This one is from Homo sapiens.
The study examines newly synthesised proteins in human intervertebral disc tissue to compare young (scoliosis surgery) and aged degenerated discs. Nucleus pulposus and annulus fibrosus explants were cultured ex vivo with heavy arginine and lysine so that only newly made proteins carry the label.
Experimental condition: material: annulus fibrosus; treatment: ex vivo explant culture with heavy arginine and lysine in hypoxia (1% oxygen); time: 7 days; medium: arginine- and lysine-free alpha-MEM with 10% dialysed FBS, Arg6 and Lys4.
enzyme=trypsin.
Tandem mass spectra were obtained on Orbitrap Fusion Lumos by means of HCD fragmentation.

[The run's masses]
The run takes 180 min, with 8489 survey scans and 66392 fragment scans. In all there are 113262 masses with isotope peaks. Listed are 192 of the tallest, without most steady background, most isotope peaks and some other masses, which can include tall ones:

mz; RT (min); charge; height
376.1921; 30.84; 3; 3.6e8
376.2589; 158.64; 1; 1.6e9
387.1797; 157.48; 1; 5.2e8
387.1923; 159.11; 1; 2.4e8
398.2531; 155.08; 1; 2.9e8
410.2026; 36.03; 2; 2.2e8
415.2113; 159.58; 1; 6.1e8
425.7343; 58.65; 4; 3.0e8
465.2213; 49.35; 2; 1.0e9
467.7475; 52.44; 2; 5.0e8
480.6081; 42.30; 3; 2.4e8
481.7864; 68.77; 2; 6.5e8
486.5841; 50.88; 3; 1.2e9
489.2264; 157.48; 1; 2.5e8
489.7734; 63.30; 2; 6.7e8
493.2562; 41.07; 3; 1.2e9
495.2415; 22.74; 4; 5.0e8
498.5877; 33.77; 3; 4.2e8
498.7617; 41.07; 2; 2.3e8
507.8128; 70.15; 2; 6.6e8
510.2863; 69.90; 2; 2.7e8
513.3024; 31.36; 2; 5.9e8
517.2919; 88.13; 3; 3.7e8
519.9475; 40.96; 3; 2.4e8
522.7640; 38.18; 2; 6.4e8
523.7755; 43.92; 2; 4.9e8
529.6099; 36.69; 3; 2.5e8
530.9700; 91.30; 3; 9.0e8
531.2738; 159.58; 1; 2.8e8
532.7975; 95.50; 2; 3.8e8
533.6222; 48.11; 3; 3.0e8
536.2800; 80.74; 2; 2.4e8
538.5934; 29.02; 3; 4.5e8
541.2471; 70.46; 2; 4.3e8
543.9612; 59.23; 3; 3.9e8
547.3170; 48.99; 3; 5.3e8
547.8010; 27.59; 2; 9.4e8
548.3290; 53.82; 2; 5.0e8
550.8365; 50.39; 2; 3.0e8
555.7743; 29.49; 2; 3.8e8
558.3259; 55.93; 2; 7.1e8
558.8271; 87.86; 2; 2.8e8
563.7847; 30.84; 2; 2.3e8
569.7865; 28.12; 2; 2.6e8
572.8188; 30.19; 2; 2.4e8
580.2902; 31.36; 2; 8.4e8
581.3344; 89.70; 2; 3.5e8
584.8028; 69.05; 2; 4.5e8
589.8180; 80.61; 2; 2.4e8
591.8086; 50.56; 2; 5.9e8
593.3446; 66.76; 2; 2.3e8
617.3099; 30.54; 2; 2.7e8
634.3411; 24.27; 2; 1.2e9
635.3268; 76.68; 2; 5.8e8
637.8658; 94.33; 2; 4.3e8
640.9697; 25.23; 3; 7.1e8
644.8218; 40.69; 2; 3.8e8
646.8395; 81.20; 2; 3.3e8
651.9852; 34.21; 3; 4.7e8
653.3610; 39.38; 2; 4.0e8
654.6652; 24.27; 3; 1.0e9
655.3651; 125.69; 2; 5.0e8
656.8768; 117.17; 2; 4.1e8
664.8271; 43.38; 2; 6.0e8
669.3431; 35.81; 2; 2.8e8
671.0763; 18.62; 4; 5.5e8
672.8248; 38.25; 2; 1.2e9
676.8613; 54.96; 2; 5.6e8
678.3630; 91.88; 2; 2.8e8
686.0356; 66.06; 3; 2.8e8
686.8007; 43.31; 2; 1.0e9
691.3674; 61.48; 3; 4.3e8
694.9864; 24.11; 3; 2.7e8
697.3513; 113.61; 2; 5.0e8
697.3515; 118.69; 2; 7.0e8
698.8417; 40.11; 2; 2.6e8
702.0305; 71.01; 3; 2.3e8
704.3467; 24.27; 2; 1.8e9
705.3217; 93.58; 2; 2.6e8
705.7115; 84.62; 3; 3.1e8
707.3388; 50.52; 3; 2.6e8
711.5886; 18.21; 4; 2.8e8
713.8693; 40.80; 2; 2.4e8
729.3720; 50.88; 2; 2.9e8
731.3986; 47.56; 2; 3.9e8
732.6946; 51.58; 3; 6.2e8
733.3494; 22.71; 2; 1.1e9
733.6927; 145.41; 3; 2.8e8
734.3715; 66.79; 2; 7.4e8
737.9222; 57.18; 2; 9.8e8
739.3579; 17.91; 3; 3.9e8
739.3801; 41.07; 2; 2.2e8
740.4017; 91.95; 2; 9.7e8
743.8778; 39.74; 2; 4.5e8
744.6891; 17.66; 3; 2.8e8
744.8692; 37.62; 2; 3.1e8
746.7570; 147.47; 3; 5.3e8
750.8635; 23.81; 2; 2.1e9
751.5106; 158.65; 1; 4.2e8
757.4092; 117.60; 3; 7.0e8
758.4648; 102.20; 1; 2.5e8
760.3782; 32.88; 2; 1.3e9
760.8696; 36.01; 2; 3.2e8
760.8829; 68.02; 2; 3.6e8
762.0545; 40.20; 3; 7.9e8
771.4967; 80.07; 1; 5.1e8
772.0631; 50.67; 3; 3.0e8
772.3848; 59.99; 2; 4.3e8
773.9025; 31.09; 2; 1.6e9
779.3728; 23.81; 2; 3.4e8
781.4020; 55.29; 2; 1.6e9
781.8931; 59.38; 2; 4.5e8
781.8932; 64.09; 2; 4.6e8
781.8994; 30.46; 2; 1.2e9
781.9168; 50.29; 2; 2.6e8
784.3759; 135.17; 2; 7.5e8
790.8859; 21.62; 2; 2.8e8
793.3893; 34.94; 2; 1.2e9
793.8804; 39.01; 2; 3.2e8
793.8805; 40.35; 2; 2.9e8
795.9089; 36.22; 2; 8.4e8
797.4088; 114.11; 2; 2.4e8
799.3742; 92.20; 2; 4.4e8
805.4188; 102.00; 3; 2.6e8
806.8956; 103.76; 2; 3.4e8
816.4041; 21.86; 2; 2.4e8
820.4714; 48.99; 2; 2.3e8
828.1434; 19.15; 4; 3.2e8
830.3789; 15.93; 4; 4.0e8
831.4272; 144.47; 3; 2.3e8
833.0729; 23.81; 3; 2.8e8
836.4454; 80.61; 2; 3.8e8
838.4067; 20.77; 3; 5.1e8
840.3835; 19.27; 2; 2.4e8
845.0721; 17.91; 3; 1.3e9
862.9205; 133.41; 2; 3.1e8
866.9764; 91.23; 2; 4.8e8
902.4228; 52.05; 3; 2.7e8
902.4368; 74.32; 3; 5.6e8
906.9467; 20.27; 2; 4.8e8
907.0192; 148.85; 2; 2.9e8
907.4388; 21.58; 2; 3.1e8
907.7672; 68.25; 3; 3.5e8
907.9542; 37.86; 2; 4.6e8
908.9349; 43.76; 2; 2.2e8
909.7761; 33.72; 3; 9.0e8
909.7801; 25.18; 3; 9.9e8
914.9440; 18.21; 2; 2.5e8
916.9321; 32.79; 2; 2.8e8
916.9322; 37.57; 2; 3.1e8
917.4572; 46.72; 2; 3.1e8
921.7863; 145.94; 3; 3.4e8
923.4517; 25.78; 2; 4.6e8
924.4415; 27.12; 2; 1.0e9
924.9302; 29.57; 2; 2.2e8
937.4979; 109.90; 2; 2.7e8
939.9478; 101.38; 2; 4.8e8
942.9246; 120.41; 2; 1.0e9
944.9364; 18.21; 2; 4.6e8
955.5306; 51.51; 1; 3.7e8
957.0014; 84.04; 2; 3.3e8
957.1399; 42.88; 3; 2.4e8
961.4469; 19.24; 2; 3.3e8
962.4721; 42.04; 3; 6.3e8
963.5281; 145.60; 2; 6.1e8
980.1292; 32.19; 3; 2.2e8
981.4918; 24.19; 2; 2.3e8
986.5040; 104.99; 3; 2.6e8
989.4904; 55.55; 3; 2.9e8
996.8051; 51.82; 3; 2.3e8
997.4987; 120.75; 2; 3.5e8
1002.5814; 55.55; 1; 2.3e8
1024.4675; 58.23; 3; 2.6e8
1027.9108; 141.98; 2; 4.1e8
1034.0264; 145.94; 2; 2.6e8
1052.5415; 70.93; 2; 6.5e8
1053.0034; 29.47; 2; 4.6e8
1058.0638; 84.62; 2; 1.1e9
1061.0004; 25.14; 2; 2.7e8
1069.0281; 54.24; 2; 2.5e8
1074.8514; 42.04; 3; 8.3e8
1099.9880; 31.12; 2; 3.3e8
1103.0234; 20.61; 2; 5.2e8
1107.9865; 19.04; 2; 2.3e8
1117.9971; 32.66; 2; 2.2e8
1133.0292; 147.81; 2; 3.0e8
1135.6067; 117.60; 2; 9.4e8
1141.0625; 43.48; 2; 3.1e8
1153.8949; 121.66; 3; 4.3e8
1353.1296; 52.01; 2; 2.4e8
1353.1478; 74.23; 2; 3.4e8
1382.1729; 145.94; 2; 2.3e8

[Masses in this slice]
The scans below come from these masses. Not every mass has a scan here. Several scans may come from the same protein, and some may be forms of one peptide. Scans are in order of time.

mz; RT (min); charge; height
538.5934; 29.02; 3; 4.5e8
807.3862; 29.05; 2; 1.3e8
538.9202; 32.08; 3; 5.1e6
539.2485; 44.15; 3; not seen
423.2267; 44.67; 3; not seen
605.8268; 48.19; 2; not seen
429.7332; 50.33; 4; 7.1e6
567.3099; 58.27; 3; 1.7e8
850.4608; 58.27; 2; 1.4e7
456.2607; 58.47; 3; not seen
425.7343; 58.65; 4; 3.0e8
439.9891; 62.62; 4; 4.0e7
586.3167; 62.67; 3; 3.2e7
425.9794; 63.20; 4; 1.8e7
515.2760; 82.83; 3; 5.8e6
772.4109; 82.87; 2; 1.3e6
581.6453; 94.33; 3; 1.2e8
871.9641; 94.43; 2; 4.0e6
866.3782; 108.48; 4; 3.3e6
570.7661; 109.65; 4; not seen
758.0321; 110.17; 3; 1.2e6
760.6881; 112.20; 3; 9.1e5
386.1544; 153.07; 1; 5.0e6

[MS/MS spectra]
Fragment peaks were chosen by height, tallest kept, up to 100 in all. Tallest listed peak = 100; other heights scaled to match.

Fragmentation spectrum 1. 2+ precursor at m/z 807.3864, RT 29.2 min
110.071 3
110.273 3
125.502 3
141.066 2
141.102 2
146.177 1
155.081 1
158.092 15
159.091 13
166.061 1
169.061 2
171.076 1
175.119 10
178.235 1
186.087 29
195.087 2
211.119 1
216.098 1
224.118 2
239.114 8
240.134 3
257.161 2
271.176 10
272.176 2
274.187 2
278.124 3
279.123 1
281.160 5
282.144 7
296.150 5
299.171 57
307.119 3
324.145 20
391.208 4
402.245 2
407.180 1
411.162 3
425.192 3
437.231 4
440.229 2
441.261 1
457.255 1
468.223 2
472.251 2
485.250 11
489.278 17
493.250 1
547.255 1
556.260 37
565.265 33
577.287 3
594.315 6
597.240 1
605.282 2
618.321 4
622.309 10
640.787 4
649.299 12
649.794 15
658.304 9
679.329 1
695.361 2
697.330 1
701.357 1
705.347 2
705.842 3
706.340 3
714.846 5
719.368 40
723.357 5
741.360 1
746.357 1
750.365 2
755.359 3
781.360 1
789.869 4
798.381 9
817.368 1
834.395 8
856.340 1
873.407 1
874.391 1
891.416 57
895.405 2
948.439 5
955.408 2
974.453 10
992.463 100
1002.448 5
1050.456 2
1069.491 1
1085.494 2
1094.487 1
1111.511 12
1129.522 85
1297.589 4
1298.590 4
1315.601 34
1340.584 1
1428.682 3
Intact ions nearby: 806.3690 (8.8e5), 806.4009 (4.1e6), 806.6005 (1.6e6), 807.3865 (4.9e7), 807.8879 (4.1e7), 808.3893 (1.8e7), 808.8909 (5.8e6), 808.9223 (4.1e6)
Candidate sequences: {"NALWHTGDTESQVR": "99%"}
From: Cartilage oligomeric matrix protein (COMP, P49747)
Explained peaks: 110.07: immonium H, 158.09: a2, 159.09: immonium W, 169.06: b2-NH3, 175.12: y1, 186.09: b2, 211.12: int. HT-CO, 216.10: int. SQ, 239.11: int. HT, 257.16: y2-NH3, 271.18: a3, 274.19: y2, 281.16: b3-H2O, 282.14: b3-NH3, 296.15: int. WH-CO, 299.17: b3, 324.15: int. WH, 402.25: y3, 407.18: int. WHT-H2O, 411.16: int. HTGD, 425.19: int. WHT, 437.23: int. LWH, 457.26: a4, 468.22: b4-NH3, 472.25: y4-NH3, 485.25: b4, 489.28: y4, 556.26: y10-H2O(2+), 565.27: y10(2+), 594.32: a5, 605.28: b5-NH3, 618.32: y5, 622.31: b5, 649.30: y11-H2O(2+), 649.79: y11-NH3(2+), 658.30: y11(2+), 695.36: a6, 701.36: y6-H2O, 705.35: b6-H2O, 705.84: y12-H2O(2+), 706.34: y12-H2O(2+) 13C, 714.85: y12(2+), 719.37: y6, 723.36: b6, 741.36: y13-H2O(2+), 750.37: y13(2+), 798.38: precursor-H2O(2+), 817.37: y7-NH3, 834.40: y7, 873.41: y8-H2O, 874.39: y8-NH3, 891.42: y8, 895.41: b8, 974.45: y9-H2O, 992.46: y9, 1111.51: y10-H2O, 1129.52: y10, 1297.59: y11-H2O, 1298.59: y11-H2O 13C, 1315.60: y11, 1340.58: b12, 1428.68: y12

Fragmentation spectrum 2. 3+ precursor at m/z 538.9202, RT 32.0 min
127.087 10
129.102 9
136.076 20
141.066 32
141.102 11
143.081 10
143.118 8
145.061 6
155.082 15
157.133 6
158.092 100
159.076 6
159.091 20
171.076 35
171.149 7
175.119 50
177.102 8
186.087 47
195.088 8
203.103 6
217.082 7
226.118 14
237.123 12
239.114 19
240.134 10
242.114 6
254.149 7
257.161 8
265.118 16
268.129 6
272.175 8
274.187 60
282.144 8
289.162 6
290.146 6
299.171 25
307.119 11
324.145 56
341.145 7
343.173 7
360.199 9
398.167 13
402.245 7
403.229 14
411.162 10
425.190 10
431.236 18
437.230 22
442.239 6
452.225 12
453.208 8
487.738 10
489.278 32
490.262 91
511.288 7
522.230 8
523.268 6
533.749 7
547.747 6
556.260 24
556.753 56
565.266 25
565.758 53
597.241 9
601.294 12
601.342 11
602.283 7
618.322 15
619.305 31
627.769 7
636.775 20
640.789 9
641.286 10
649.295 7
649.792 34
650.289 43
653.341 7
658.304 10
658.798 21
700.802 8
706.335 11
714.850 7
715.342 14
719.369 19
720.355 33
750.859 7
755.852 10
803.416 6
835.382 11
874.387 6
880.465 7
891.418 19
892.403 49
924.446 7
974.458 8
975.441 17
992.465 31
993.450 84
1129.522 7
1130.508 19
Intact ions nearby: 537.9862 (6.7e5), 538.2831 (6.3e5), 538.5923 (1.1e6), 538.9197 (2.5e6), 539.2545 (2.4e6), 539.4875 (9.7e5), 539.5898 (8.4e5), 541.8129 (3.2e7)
Compared with scan 1, the neutral mass is about 0.98 Da heavier. Shared peaks include that scan's b2, b3, y1 and y2. Moved by the same mass: that scan's y3 to 403.23, y4 to 490.26, y5 to 619.31, y6 to 720.36, y7 to 835.38.
Candidate sequences: {"NALWHTGDTESQ(+0.98)VR": "98%"}
From: Cartilage oligomeric matrix protein (COMP, P49747)
Explained peaks: 141.07: int. TG-H2O, 158.09: a2, 159.08: int. TG, 159.09: immonium W, 175.12: y1, 186.09: b2, 217.08: int. DT, 237.12: y4-NH3(2+), 239.11: int. HT, 257.16: y2-NH3, 274.19: y2, 282.14: b3-NH3, 299.17: b3, 324.15: int. WH, 403.23: y3, 411.16: int. HTGD, 437.23: int. LWH, 490.26: y4, 556.75: y10-H2O(2+), 565.76: y10(2+), 601.29: y5-H2O, 602.28: y5-NH3, 619.31: y5, 649.79: y11-H2O(2+), 650.29: y11-NH3(2+), 658.80: y11(2+), 706.34: b6-NH3, 715.34: y12(2+), 720.36: y6, 750.86: y13(2+), 835.38: y7, 874.39: y8-H2O, 892.40: y8, 975.44: y9-H2O, 993.45: y9, 1130.51: y10

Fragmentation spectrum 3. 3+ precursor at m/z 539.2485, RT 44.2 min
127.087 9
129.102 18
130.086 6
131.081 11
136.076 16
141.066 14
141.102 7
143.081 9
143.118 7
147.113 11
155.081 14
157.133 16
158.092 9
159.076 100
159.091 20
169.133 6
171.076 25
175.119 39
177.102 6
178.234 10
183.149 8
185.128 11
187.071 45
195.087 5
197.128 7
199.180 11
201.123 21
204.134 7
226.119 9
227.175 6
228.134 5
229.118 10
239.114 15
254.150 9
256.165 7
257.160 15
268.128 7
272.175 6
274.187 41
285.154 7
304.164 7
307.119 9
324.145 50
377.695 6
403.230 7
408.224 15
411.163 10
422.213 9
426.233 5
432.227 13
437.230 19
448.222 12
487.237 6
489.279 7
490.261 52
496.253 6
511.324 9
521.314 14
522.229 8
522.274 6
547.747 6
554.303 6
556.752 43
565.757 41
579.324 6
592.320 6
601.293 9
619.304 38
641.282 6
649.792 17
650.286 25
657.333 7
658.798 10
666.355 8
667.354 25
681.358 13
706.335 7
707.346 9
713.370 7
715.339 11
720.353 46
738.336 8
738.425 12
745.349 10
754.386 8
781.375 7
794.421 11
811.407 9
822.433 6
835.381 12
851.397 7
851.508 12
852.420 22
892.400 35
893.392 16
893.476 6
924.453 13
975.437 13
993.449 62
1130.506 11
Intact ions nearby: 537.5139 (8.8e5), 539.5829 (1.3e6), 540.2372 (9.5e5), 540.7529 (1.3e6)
Against scan 2, the neutral mass is about 0.98 Da heavier. Recurring here: scan 2's y6, y7, y8, y9, y10, y10(2+), y11(2+) and y12(2+). Moved by the same mass: scan 2's b2 to 187.07.
Candidate sequences: {"N(+0.98)ALWHTGDTESQ(+0.98)VR": "95%"}
From: Cartilage oligomeric matrix protein (COMP, P49747)
Explained peaks: 157.13: int. AL-CO, 158.09: y1-NH3, 159.08: a2, 159.09: immonium W, 175.12: y1, 185.13: int. AL, 187.07: b2, 201.12: int. Q(+0.98)V-CO, 229.12: int. Q(+0.98)V, 239.11: int. HT, 257.16: y2-NH3, 274.19: y2, 324.15: int. WH, 403.23: y3, 411.16: int. HTGD, 437.23: int. LWH, 490.26: y4, 556.75: y10-H2O(2+), 565.76: y10(2+), 601.29: y5-H2O, 619.30: y5, 649.79: y11-H2O(2+), 650.29: y11-NH3(2+), 658.80: y11(2+), 706.34: b6-H2O, 715.34: y12(2+), 720.35: y6, 835.38: y7, 892.40: y8, 975.44: y9-H2O, 993.45: y9, 1130.51: y10

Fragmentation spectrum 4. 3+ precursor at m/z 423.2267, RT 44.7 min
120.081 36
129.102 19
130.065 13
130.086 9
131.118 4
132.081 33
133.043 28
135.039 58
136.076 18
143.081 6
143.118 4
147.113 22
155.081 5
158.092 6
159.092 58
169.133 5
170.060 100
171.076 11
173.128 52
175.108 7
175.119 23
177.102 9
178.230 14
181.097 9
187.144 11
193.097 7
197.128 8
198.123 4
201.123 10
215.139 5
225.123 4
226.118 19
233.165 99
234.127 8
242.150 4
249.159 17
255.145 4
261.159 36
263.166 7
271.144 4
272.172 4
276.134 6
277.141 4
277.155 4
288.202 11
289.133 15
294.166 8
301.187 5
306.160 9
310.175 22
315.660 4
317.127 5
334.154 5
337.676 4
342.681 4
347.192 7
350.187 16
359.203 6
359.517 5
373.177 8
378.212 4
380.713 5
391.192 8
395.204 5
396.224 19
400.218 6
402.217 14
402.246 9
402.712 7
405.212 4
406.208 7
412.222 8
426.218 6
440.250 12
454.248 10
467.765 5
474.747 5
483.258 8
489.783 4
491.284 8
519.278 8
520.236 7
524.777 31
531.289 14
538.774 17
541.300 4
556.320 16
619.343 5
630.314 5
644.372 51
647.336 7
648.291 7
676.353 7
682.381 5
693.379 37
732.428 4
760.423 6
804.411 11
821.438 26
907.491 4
Candidate sequences: {"WFLQHRPQVG": "99%"}
From: Cartilage oligomeric matrix protein (COMP, P49747) (or a close relative)
Explained peaks: 120.08: immonium F, 159.09: immonium W, 175.11: y2, 306.16: a2, 334.15: b2, 347.19: y6(2+), 400.22: y4, 402.71: y7-NH3(2+), 426.22: b6-NH3(2+), 467.77: y8(2+), 474.75: b7-NH3(2+), 483.26: b7(2+), 519.28: int. QHRP, 538.77: b8-NH3(2+), 541.30: y9(2+), 556.32: y5, 676.35: y6-NH3, 693.38: y6, 804.41: y7-NH3, 821.44: y7

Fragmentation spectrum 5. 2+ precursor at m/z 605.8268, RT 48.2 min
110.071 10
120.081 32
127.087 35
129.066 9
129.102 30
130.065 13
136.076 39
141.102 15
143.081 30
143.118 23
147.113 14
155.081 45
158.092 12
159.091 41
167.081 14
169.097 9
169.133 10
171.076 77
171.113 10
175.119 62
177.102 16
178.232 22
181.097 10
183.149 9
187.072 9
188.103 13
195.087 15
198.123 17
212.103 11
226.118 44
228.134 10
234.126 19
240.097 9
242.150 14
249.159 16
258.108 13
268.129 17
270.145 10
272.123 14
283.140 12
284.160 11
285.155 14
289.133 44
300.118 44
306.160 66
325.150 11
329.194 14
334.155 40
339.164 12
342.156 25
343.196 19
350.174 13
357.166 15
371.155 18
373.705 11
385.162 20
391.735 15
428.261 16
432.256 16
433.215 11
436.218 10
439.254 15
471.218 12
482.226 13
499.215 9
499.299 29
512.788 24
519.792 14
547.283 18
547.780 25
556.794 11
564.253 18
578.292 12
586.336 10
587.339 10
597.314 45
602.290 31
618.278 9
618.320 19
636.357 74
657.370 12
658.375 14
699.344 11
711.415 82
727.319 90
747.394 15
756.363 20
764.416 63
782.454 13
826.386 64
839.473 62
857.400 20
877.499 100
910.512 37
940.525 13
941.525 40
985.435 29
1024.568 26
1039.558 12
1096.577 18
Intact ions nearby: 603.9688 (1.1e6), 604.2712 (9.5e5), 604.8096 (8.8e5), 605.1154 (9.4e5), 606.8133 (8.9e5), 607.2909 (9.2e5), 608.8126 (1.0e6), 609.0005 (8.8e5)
Against scan 4, the neutral mass is about 57.02 Da lighter. Shared peaks include scan 4's b2. Moved by the same mass, divided by the ion's charge: scan 4's y4 to 343.20 (y3 here), y5 to 499.30 (y4 here), y6 to 636.36 (y5 here), y7 to 764.42 (y6 here), y8(2+) to 439.25 (y7(2+) here).
Candidate sequences: {"WFLQHRPQV": "99%"}
From: Cartilage oligomeric matrix protein (COMP, P49747) (or a close relative)
Explained peaks: 110.07: immonium H, 120.08: immonium F, 159.09: immonium W, 228.13: y2-H2O, 306.16: a2, 334.16: b2, 343.20: y3, 439.25: y7(2+), 499.30: y4, 512.79: y8(2+), 547.28: b8(2+), 597.31: precursor-NH3(2+), 636.36: y5, 747.39: y6-NH3, 764.42: y6, 877.50: y7, 1024.57: y8

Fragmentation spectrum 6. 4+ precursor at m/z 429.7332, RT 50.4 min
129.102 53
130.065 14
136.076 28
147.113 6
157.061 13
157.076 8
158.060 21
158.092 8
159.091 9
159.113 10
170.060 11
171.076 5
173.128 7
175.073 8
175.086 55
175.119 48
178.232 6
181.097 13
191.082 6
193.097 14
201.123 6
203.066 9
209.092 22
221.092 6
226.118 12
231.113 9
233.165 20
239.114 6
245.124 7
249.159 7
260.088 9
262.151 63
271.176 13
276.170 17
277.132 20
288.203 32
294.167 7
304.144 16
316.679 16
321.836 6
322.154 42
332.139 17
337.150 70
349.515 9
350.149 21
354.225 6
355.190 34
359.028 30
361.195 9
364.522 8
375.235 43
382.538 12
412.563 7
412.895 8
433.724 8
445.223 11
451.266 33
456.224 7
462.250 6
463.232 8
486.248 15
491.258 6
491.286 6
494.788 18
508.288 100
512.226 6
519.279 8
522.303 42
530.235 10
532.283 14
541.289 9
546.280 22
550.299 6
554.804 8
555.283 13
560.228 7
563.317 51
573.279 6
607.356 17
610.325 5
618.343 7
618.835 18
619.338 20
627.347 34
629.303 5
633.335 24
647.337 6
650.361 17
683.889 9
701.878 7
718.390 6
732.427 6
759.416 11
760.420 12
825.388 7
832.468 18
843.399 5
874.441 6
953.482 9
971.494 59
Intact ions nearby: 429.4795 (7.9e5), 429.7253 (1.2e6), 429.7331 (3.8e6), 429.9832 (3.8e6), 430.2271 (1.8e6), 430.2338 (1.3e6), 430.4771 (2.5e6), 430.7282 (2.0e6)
Candidate sequences: {"W(+15.99)FLQHRPQVGYIR": "70%"}
From: Cartilage oligomeric matrix protein (COMP, P49747) (or a close relative), if the peptide is right
Explained peaks: 136.08: immonium Y, 158.09: y1-NH3, 159.09: immonium W, 175.09: a1, 175.12: y1, 193.10: int. GY-CO, 221.09: int. GY, 226.12: int. PQ, 271.18: y2-NH3, 288.20: y2, 294.17: int. HR, 322.15: a2, 332.14: b2-H2O, 350.15: b2, 433.72: b6-H2O(2+), 445.22: b3-H2O, 451.27: y3, 463.23: b3, 491.26: b7(2+), 494.79: y8(2+), 508.29: y4, 519.28: int. QHRP, 546.28: b8-H2O(2+), 554.80: y9-NH3(2+), 555.28: b8(2+), 563.32: y9(2+), 573.28: b4-H2O, 607.36: y5, 618.84: y10-NH3(2+), 619.34: y10-NH3(2+) 13C, 627.35: y10(2+), 633.34: b10(2+), 683.89: y11(2+), 718.39: y6-NH3, 832.47: y7

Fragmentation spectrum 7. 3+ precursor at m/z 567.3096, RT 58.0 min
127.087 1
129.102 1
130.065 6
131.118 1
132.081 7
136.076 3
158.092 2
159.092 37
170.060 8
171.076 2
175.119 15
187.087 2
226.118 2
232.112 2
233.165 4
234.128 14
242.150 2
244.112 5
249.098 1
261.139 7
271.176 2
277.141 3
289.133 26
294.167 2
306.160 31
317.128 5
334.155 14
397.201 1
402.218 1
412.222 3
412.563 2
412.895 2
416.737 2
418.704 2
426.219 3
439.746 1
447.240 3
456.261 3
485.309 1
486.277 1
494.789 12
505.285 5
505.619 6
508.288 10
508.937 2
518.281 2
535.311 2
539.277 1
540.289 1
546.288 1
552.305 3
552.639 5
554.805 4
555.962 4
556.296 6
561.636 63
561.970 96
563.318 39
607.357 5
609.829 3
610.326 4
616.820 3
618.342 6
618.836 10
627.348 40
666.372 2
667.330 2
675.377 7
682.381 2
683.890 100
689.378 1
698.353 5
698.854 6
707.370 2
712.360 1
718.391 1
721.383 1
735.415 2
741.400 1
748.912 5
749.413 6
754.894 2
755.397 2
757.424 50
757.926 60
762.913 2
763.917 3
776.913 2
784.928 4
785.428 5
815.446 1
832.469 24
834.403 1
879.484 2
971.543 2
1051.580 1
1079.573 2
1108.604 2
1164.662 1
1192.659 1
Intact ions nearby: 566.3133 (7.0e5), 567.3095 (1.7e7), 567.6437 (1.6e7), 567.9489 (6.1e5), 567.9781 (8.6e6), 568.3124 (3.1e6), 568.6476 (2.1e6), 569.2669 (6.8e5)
Against scan 4, this peptide measures about 432.25 Da heavier. The peaks in common include that scan's b2. Moved by the same mass, divided by the ion's charge: scan 4's y2 to 607.36 (y5 here), y4 to 832.47 (y7 here), y6(2+) to 563.32 (y9(2+) here), y8(2+) to 683.89 (y11(2+) here), y9(2+) to 757.42 (y12(2+) here).
Candidate sequences: {"WFLQHRPQVGYIR": "99%"}
From: Cartilage oligomeric matrix protein (COMP, P49747) (or a close relative)
Explained peaks: 136.08: immonium Y, 158.09: y1-NH3, 159.09: immonium W, 175.12: y1, 226.12: int. PQ, 242.15: int. LQ, 271.18: y2-NH3, 294.17: int. HR, 306.16: a2, 334.16: b2, 416.74: y7(2+), 426.22: b6-NH3(2+), 447.24: b3, 456.26: y11(3+), 486.28: y8-NH3(2+), 494.79: y8(2+), 505.29: y12(3+), 505.62: y12(3+) 13C, 508.29: y4, 535.31: int. LQHR, 554.81: y9-NH3(2+), 561.64: precursor-NH3(3+), 561.97: precursor-NH3(3+) 13C, 563.32: y9(2+), 607.36: y5, 616.82: b10-NH3(2+), 618.84: y10-NH3(2+), 627.35: y10(2+), 675.38: y11-NH3(2+), 683.89: y11(2+), 698.35: b11-NH3(2+), 698.85: b11-NH3(2+) 13C, 712.36: b5, 718.39: y6-NH3, 735.42: y6, 748.91: y12-NH3(2+), 749.41: y12-NH3(2+) 13C, 754.89: b12-NH3(2+), 755.40: b12-NH3(2+) 13C, 757.42: y12(2+), 757.93: y12(2+) 13C, 815.45: y7-NH3, 832.47: y7, 971.54: y8-NH3, 1108.60: y9-NH3

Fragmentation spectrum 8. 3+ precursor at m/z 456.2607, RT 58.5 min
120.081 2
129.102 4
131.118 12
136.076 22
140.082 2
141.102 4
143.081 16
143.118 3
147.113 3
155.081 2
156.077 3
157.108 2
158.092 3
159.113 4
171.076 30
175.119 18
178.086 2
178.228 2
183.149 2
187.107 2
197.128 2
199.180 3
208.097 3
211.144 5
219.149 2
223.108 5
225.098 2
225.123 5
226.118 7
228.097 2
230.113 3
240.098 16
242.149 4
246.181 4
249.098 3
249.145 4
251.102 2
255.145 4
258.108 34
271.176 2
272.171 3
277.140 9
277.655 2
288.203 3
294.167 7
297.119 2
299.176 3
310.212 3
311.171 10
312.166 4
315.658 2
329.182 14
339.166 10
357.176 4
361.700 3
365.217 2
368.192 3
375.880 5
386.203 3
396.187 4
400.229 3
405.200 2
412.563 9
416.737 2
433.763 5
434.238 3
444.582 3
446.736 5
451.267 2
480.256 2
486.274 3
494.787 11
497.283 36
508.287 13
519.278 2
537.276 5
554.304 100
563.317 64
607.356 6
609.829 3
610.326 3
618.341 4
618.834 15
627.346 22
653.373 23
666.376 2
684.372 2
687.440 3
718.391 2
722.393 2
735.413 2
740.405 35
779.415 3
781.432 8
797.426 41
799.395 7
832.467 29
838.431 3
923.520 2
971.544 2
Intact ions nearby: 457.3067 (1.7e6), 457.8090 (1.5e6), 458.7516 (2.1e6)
Compared with scan 7, the neutral mass is about 333.15 Da lighter. The peaks in common include scan 7's y4, y5, y6, y7, y7(2+), y8(2+), y9(2+) and y10(2+).
Candidate sequences: {"LQHRPQVGYIR": "99%"}
From: Cartilage oligomeric matrix protein (COMP, P49747) (or a close relative)
Explained peaks: 136.08: immonium Y, 157.11: y1-H2O, 158.09: y1-NH3, 175.12: y1, 225.12: b2-NH3, 242.15: b2, 271.18: y2-NH3, 288.20: y2, 375.88: y9(3+), 416.74: y7(2+), 434.24: y3-NH3, 451.27: y3, 486.27: y8-NH3(2+), 494.79: y8(2+), 508.29: y4, 519.28: int. QHRP, 563.32: y9(2+), 607.36: y5, 618.83: y10-NH3(2+), 627.35: y10(2+), 718.39: y6-NH3, 735.41: y6, 832.47: y7, 971.54: y8-NH3

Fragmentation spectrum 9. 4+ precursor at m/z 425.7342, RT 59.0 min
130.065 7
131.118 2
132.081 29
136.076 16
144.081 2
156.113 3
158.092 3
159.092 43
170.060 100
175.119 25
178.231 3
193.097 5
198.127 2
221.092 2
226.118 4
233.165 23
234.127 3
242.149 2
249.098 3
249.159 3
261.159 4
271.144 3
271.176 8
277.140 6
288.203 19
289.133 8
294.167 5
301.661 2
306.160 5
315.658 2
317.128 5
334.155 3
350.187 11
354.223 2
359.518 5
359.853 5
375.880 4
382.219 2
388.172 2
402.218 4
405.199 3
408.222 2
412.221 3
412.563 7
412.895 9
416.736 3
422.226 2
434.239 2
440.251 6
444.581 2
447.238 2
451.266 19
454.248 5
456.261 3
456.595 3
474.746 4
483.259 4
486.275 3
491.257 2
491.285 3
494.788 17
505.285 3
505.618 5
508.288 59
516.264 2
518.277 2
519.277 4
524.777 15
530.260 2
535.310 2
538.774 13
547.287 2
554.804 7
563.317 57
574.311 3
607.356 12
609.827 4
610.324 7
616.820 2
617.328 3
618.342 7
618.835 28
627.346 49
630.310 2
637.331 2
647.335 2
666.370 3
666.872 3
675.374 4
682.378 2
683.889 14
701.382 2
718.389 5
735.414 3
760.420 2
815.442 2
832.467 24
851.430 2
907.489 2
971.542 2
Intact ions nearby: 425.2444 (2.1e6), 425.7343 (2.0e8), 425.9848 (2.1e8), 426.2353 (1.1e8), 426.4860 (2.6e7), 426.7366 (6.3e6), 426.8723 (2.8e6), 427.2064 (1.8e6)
The same neutral mass as scan 7, at another charge. Shared peaks include that scan's y7, y7(2+), y8(2+), y9(2+), y10(2+), y11(2+), y11(3+) and y12(3+).
Candidate sequences: {"WFLQHRPQVGYIR": "99%"}
From: Cartilage oligomeric matrix protein (COMP, P49747) (or a close relative)
Explained peaks: 136.08: immonium Y, 158.09: y1-NH3, 159.09: immonium W, 175.12: y1, 193.10: int. GY-CO, 221.09: int. GY, 226.12: int. PQ, 233.17: int. FL-CO, 242.15: int. LQ, 261.16: int. FL, 271.18: y2-NH3, 288.20: y2, 294.17: int. HR, 306.16: a2, 334.16: b2, 375.88: y9(3+), 382.22: int. RPQ, 408.22: y7-NH3(2+), 416.74: y7(2+), 422.23: int. QHR, 434.24: y3-NH3, 447.24: b3, 451.27: y3, 456.26: y11(3+), 456.60: y11(3+) 13C, 474.75: b7-NH3(2+), 483.26: b7(2+), 486.28: y8-NH3(2+), 491.26: y4-NH3, 494.79: y8(2+), 505.29: y12(3+), 505.62: y12(3+) 13C, 508.29: y4, 519.28: int. QHRP, 535.31: int. LQHR, 538.77: b8-NH3(2+), 547.29: b8(2+), 554.80: y9-NH3(2+), 563.32: y9(2+), 607.36: y5, 616.82: b10-NH3(2+), 618.84: y10-NH3(2+), 627.35: y10(2+), 675.37: y11-NH3(2+), 683.89: y11(2+), 718.39: y6-NH3, 735.41: y6, 815.44: y7-NH3, 832.47: y7, 851.43: b6-NH3, 971.54: y8-NH3

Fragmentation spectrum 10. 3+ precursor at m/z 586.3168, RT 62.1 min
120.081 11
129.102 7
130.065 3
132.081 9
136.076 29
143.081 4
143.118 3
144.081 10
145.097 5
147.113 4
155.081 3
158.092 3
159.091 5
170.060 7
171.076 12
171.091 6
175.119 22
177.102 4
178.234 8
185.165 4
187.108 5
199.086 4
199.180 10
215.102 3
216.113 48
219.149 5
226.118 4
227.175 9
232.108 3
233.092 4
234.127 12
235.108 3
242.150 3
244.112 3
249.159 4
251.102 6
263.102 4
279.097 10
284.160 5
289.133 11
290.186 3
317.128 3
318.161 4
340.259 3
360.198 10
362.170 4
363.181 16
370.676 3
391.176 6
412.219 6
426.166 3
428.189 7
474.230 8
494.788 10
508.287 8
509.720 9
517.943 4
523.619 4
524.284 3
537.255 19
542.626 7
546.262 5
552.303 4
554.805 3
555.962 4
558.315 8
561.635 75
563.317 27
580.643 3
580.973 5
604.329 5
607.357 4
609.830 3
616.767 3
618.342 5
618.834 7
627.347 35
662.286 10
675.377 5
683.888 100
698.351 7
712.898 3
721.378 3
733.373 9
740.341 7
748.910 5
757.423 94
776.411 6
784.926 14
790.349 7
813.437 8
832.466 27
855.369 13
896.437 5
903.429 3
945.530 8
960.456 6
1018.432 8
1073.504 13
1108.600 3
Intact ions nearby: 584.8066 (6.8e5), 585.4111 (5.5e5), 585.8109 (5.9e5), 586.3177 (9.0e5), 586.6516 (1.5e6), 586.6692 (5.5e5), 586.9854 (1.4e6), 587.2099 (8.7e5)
Against scan 9, the neutral mass is about 57.02 Da heavier. Recurring here: scan 9's y1, y4, y5, y7, y8(2+), y9(2+), y10(2+) and y11(2+). Moved by the same mass: that scan's b2 to 391.18.
Candidate sequences: {"(+57.02)-WFLQHRPQVGYIR": "90%"}
From: Cartilage oligomeric matrix protein (COMP, P49747) (or a close relative)
Explained peaks: 120.08: immonium F, 136.08: immonium Y, 158.09: y1-NH3, 159.09: immonium W, 175.12: y1, 216.11: a1, 226.12: int. PQ, 242.15: int. LQ, 363.18: a2, 391.18: b2, 494.79: y8(2+), 508.29: y4, 554.81: y9-NH3(2+), 563.32: y9(2+), 580.64: precursor-NH3(3+), 580.97: precursor-NH3(3+) 13C, 607.36: y5, 618.83: y10-NH3(2+), 627.35: y10(2+), 675.38: y11-NH3(2+), 683.89: y11(2+), 748.91: y12-NH3(2+), 757.42: y12(2+), 832.47: y7, 1108.60: y9-NH3

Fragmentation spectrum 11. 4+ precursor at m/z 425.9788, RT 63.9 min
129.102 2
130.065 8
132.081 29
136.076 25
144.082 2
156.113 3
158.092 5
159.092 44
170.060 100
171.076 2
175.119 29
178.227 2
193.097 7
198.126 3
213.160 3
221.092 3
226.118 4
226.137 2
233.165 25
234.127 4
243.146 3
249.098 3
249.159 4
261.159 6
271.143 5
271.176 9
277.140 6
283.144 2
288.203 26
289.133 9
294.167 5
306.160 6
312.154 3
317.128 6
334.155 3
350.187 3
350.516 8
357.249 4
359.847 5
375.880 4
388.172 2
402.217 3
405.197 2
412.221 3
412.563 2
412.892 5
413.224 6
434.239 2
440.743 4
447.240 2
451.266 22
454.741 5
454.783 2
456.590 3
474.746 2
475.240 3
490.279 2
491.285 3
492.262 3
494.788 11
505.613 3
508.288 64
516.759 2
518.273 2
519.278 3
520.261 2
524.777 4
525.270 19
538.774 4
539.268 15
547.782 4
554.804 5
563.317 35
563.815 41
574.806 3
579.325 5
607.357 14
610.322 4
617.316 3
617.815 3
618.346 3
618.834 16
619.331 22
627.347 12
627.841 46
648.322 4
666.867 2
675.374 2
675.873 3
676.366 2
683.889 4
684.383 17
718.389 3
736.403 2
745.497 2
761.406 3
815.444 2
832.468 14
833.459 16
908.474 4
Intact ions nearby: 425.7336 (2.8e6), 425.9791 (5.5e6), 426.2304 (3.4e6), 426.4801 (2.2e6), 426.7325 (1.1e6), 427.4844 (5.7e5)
Relative to scan 9, this peptide measures about 0.98 Da heavier. The peaks in common include scan 9's y2, y3, y4, y5, y7, y8(2+), y9(2+) and y9(3+). Moved by the same mass, divided by the ion's charge: scan 9's b8(2+) to 547.78, y10(2+) to 627.84, y11(2+) to 684.38, y11(3+) to 456.59, y12(3+) to 505.61.
Candidate sequences: {"WFLQ(+0.98)HRPQVGYIR": "95%"}
From: Cartilage oligomeric matrix protein (COMP, P49747) (or a close relative)
Explained peaks: 136.08: immonium Y, 158.09: y1-NH3, 159.09: immonium W, 175.12: y1, 193.10: int. GY-CO, 221.09: int. GY, 226.12: int. PQ, 226.14: y3(2+), 233.17: int. FL-CO, 261.16: int. FL, 271.18: y2-NH3, 288.20: y2, 294.17: int. HR, 306.16: a2, 334.16: b2, 375.88: y9(3+), 434.24: y3-NH3, 447.24: b3, 451.27: y3, 456.59: y11(3+), 474.75: b7-H2O(2+), 475.24: b7-NH3(2+), 490.28: y4-H2O, 494.79: y8(2+), 505.61: y12(3+), 508.29: y4, 519.28: int. HRPQ, 520.26: int. Q(+0.98)HRP, 538.77: b8-H2O(2+), 539.27: b8-NH3(2+), 547.78: b8(2+), 554.80: y9-NH3(2+), 563.32: y9(2+), 563.82: y9(2+) 13C, 607.36: y5, 617.32: b10-NH3(2+), 617.82: b10-NH3(2+) 13C, 619.33: y10-NH3(2+), 627.84: y10(2+), 675.87: y11-NH3(2+), 684.38: y11(2+), 718.39: y6-NH3, 815.44: y7-NH3, 832.47: y7

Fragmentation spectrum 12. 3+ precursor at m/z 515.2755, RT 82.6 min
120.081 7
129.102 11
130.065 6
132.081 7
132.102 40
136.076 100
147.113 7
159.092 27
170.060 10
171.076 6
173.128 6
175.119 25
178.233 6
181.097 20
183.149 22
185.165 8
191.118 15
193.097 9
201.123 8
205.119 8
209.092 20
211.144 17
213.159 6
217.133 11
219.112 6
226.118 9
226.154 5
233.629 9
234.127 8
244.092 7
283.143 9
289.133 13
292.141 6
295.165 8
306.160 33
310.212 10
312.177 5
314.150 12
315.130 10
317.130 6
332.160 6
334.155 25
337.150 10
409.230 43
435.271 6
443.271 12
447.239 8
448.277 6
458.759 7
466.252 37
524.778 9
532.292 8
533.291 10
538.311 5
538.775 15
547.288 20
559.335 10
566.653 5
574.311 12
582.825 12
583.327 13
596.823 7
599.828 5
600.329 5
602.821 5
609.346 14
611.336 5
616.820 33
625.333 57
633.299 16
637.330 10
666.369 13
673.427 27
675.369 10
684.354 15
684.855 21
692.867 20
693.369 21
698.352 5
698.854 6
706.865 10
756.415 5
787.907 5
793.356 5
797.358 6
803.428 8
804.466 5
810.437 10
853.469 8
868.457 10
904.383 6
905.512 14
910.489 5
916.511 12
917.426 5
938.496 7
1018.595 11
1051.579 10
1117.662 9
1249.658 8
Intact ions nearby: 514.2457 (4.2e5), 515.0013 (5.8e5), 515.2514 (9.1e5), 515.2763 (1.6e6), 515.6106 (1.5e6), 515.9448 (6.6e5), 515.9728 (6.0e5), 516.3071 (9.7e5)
Compared with scan 9, this peptide measures about 156.10 Da lighter. The peaks in common include scan 9's b2, b3 and b8(2+). Shifted by that mass: scan 9's y2 to 132.10 (y1 here), y3 to 295.17 (y2 here).
Candidate sequences: {"WFLQHRPQVGYI": "99%"}
From: Cartilage oligomeric matrix protein (COMP, P49747) (or a close relative)
Explained peaks: 120.08: immonium F, 132.10: y1, 136.08: immonium Y, 159.09: immonium W, 295.17: y2, 306.16: a2, 334.16: b2, 447.24: b3, 538.78: b8-NH3(2+), 547.29: b8(2+), 596.82: b9(2+), 616.82: b10-NH3(2+), 625.33: b10(2+), 698.35: b11-NH3(2+), 698.85: b11-NH3(2+) 13C, 706.87: b11(2+), 868.46: b6, 1249.66: b10

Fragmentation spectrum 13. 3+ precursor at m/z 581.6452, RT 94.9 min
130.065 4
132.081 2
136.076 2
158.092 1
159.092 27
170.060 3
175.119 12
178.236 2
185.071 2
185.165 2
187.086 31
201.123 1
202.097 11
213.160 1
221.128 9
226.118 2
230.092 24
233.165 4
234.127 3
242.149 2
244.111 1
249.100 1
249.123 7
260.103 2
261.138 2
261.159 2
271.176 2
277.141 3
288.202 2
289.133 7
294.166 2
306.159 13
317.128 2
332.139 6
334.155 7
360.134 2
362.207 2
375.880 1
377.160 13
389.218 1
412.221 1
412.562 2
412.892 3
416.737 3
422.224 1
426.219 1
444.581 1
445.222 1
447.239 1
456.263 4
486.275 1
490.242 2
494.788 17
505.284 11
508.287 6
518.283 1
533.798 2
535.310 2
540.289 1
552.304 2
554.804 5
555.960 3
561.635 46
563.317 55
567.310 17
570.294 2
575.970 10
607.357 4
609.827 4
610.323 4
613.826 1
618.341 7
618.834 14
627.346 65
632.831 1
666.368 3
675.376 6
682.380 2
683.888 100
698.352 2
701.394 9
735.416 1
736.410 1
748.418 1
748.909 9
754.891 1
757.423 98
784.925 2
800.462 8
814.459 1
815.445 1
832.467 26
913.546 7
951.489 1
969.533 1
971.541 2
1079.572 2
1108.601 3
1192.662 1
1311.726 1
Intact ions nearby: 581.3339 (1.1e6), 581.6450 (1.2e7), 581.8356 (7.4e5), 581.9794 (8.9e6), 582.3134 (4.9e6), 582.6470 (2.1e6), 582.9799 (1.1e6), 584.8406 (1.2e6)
Compared with scan 10, this peptide measures about 14.01 Da lighter. Recurring here: scan 10's y4, y5, y7, y8(2+), y9(2+), y10(2+), y11(2+) and y12(2+). Shifted by that mass: that scan's b2 to 377.16.
Candidate sequences: {"(+43.01)-WFLQHRPQVGYIR": "85%"}
From: Cartilage oligomeric matrix protein (COMP, P49747) (or a close relative)
Explained peaks: 136.08: immonium Y, 158.09: y1-NH3, 159.09: immonium W, 175.12: y1, 202.10: a1, 226.12: int. PQ, 230.09: b1, 233.17: int. FL-CO, 242.15: int. LQ, 261.16: int. FL, 271.18: y2-NH3, 288.20: y2, 294.17: int. HR, 377.16: b2, 389.22: int. FLQ, 416.74: y7(2+), 422.22: int. QHR, 456.26: y11(3+), 486.28: y8-NH3(2+), 490.24: b3, 494.79: y8(2+), 505.28: y12(3+), 508.29: y4, 535.31: int. LQHR, 554.80: y9-NH3(2+), 563.32: y9(2+), 575.97: precursor-NH3(3+), 607.36: y5, 618.83: y10-NH3(2+), 627.35: y10(2+), 675.38: y11-NH3(2+), 683.89: y11(2+), 735.42: y6, 748.91: y12-NH3(2+), 757.42: y12(2+), 815.45: y7-NH3, 832.47: y7, 971.54: y8-NH3, 1108.60: y9-NH3

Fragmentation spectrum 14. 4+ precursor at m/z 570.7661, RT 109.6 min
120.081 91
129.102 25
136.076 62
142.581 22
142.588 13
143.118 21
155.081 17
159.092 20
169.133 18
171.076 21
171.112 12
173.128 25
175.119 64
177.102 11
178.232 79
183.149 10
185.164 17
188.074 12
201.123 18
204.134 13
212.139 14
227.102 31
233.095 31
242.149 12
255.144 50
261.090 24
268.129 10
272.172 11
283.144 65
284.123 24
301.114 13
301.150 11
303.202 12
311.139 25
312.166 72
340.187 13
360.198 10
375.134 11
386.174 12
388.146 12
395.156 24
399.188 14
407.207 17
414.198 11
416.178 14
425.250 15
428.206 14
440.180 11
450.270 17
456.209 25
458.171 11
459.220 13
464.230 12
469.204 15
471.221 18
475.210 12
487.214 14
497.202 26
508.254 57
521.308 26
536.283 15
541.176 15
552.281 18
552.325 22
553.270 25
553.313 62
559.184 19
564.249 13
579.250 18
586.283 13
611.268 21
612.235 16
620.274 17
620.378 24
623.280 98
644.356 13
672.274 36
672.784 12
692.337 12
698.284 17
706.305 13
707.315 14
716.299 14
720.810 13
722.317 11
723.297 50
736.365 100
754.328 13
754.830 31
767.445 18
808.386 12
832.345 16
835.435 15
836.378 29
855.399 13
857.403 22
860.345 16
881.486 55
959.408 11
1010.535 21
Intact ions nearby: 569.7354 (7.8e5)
Candidate sequences: {"FYEGPELVADSNVVLDTTMR + an aluminium ion in place of three protons (+23.958 Da) (site open)": "90%"}
From: Cartilage oligomeric matrix protein (COMP, P49747)
Explained peaks: 120.08: immonium F, 136.08: immonium Y, 175.12: y1, 283.14: a2, 284.12: int. EGP, 301.15: int. SNV, 311.14: b2, 388.15: int. ADSN, 407.21: y3, 416.18: int. DSNV, 440.18: b3, 469.20: a4, 497.20: b4, 508.25: y4, 623.28: y5, 736.37: y6, 832.35: a7, 835.44: y7, 860.35: b7, 959.41: b8

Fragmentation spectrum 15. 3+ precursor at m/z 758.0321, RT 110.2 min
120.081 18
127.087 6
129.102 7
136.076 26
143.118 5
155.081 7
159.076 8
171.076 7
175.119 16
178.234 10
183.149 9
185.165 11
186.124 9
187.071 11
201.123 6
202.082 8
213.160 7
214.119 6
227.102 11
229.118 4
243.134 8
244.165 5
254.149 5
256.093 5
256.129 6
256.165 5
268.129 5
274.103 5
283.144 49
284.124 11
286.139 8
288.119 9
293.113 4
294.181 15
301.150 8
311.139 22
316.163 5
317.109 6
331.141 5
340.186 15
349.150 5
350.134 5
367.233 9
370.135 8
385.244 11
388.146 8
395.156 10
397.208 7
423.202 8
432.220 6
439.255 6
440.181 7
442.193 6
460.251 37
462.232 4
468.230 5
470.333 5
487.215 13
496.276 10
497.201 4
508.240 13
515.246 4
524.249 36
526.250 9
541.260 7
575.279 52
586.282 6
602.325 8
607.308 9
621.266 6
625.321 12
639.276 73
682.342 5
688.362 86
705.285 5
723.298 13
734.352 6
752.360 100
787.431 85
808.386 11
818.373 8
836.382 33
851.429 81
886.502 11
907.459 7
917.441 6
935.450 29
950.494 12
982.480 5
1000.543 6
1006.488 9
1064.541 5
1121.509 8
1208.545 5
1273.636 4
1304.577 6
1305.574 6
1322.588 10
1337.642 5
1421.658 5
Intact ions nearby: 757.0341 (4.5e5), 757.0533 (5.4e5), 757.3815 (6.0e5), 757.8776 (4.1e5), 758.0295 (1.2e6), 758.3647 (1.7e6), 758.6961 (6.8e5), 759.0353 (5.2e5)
Relative to scan 14, this peptide measures about 7.96 Da lighter. The peaks in common include that scan's b2, b3, b4 and y1.
Candidate sequences: {"FYEGPELVADSNVVLDTTM(+15.99)R": "99%"}
From: Cartilage oligomeric matrix protein (COMP, P49747)
Explained peaks: 120.08: immonium F, 127.09: int. GP-CO, 136.08: immonium Y, 155.08: int. GP, 159.08: int. EG-CO, 175.12: y1, 185.17: int. LV-CO, 186.12: int. NV-CO, 187.07: int. EG, 201.12: int. LD-CO, 202.08: int. SN, 213.16: int. LV, 214.12: int. NV, 227.10: int. PE, 229.12: int. LD, 243.13: int. EL, 256.09: int. ADS-H2O, 274.10: int. ADS, 283.14: a2, 284.12: int. EGP, 286.14: int. VAD, 293.11: int. YE, 301.15: int. SNV, 311.14: b2, 317.11: int. DSN, 340.19: int. PEL, 350.13: int. YEG, 388.15: int. ADSN, 397.21: int. GPEL, 423.20: y3, 439.26: int. PELV, 440.18: b3, 460.25: y4-CH4SO, 497.20: b4, 524.25: y4, 575.28: y5-CH4SO, 621.27: y5-H2O, 625.32: int. PELVAD, 639.28: y5, 688.36: y6-CH4SO, 705.29: b6-H2O, 723.30: b6, 734.35: y6-H2O, 752.36: y6, 787.43: y7-CH4SO, 808.39: a7, 818.37: b7-H2O, 836.38: b7, 851.43: y7, 886.50: y8-CH4SO, 907.46: a8, 917.44: b8-H2O, 935.45: b8, 950.49: y8, 1000.54: y9-CH4SO, 1006.49: b9, 1064.54: y9, 1121.51: b10, 1208.55: b11, 1273.64: y12-CH4SO, 1304.58: b12-H2O, 1305.57: b12-NH3, 1322.59: b12, 1337.64: y12, 1421.66: b13

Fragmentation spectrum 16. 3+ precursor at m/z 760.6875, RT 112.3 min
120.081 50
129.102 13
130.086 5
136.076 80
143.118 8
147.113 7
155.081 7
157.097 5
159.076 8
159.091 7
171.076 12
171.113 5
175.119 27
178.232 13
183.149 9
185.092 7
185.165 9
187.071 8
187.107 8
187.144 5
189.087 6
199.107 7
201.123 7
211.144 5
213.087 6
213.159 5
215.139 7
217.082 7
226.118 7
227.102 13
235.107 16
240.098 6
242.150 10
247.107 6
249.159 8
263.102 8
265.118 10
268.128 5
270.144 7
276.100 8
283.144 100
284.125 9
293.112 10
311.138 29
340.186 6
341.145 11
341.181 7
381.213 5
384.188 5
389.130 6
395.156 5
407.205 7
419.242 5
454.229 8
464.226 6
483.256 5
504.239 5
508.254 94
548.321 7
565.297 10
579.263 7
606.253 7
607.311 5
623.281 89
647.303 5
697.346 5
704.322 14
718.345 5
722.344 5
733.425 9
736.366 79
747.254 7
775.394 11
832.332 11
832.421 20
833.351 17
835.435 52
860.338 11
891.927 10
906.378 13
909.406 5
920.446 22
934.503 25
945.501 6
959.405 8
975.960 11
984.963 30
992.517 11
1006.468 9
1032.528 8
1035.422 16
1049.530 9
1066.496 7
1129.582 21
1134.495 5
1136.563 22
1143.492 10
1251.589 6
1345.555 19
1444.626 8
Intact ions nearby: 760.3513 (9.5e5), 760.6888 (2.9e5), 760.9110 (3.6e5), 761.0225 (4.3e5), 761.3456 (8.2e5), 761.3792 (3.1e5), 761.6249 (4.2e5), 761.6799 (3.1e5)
The same neutral mass as scan 14, in a different charge state, but 3 min later. Recurring here: scan 14's b7, b8, y1, y3, y4, y5, y6 and y7.
Candidate sequences: {"FYEGPELVADSNVVLDTTMR, carrying an aluminium ion in place of three protons (+23.958 Da) at an undetermined site": "90%"}
From: Cartilage oligomeric matrix protein (COMP, P49747)
Explained peaks: 120.08: immonium F, 136.08: immonium Y, 143.12: int. VA-CO, 155.08: int. GP, 159.08: int. EG-CO, 171.11: int. VA, 175.12: y1, 185.17: int. LV-CO, 187.07: int. EG, 189.09: int. DT-CO, 213.16: int. LV, 217.08: int. DT, 265.12: int. YE-CO, 283.14: a2, 284.13: int. EGP, 293.11: int. YE, 311.14: b2, 407.21: y3, 508.25: y4, 606.25: y5-NH3, 623.28: y5, 736.37: y6, 747.25: b6, 835.44: y7, 860.34: b7, 934.50: y8, 959.41: b8

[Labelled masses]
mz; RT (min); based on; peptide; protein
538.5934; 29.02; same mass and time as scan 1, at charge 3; NALWHTGDTESQVR; COMP
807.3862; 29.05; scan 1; NALWHTGDTESQVR; COMP
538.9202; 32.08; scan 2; NALWHTGDTESQ(+0.98)VR; COMP
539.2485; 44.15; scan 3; N(+0.98)ALWHTGDTESQ(+0.98)VR; COMP
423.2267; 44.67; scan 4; WFLQHRPQVG; COMP (or a close relative)
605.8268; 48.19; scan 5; WFLQHRPQV; COMP (or a close relative)
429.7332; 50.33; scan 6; W(+15.99)FLQHRPQVGYIR (uncertain); COMP (or a close relative), if the peptide is right
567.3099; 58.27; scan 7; WFLQHRPQVGYIR; COMP (or a close relative)
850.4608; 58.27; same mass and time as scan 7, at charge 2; WFLQHRPQVGYIR; COMP (or a close relative)
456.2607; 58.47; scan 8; LQHRPQVGYIR; COMP (or a close relative)
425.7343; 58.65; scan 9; WFLQHRPQVGYIR; COMP (or a close relative)
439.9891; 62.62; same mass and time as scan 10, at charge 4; (+57.02)-WFLQHRPQVGYIR; COMP (or a close relative)
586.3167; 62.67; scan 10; (+57.02)-WFLQHRPQVGYIR; COMP (or a close relative)
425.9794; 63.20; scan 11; WFLQ(+0.98)HRPQVGYIR; COMP (or a close relative)
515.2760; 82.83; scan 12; WFLQHRPQVGYI; COMP (or a close relative)
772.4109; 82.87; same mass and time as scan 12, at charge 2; WFLQHRPQVGYI; COMP (or a close relative)
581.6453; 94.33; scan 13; (+43.01)-WFLQHRPQVGYIR; COMP (or a close relative)
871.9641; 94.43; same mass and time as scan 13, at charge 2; (+43.01)-WFLQHRPQVGYIR; COMP (or a close relative)
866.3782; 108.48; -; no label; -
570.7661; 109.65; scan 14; FYEGPELVADSNVVLDTTMR and an aluminium ion in place of three protons (+23.958 Da), position not fixed by the fragments; COMP
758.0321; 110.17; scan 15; FYEGPELVADSNVVLDTTM(+15.99)R; COMP
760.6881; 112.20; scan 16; FYEGPELVADSNVVLDTTMR + an aluminium ion in place of three protons (+23.958 Da) (site open); COMP
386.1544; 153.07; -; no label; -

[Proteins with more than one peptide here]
- Scans 1, 2, 3, 4, 5, 7, 8, 9, 10, 11, 12, 13, 14, 15 and 16: 7 peptides of Cartilage oligomeric matrix protein (COMP, P49747). These scans cover residues 652-665, 684-696 and 699-718 of its 757 residues. 5 of the peptides could also come from a close relative. Scan 6 may belong here too.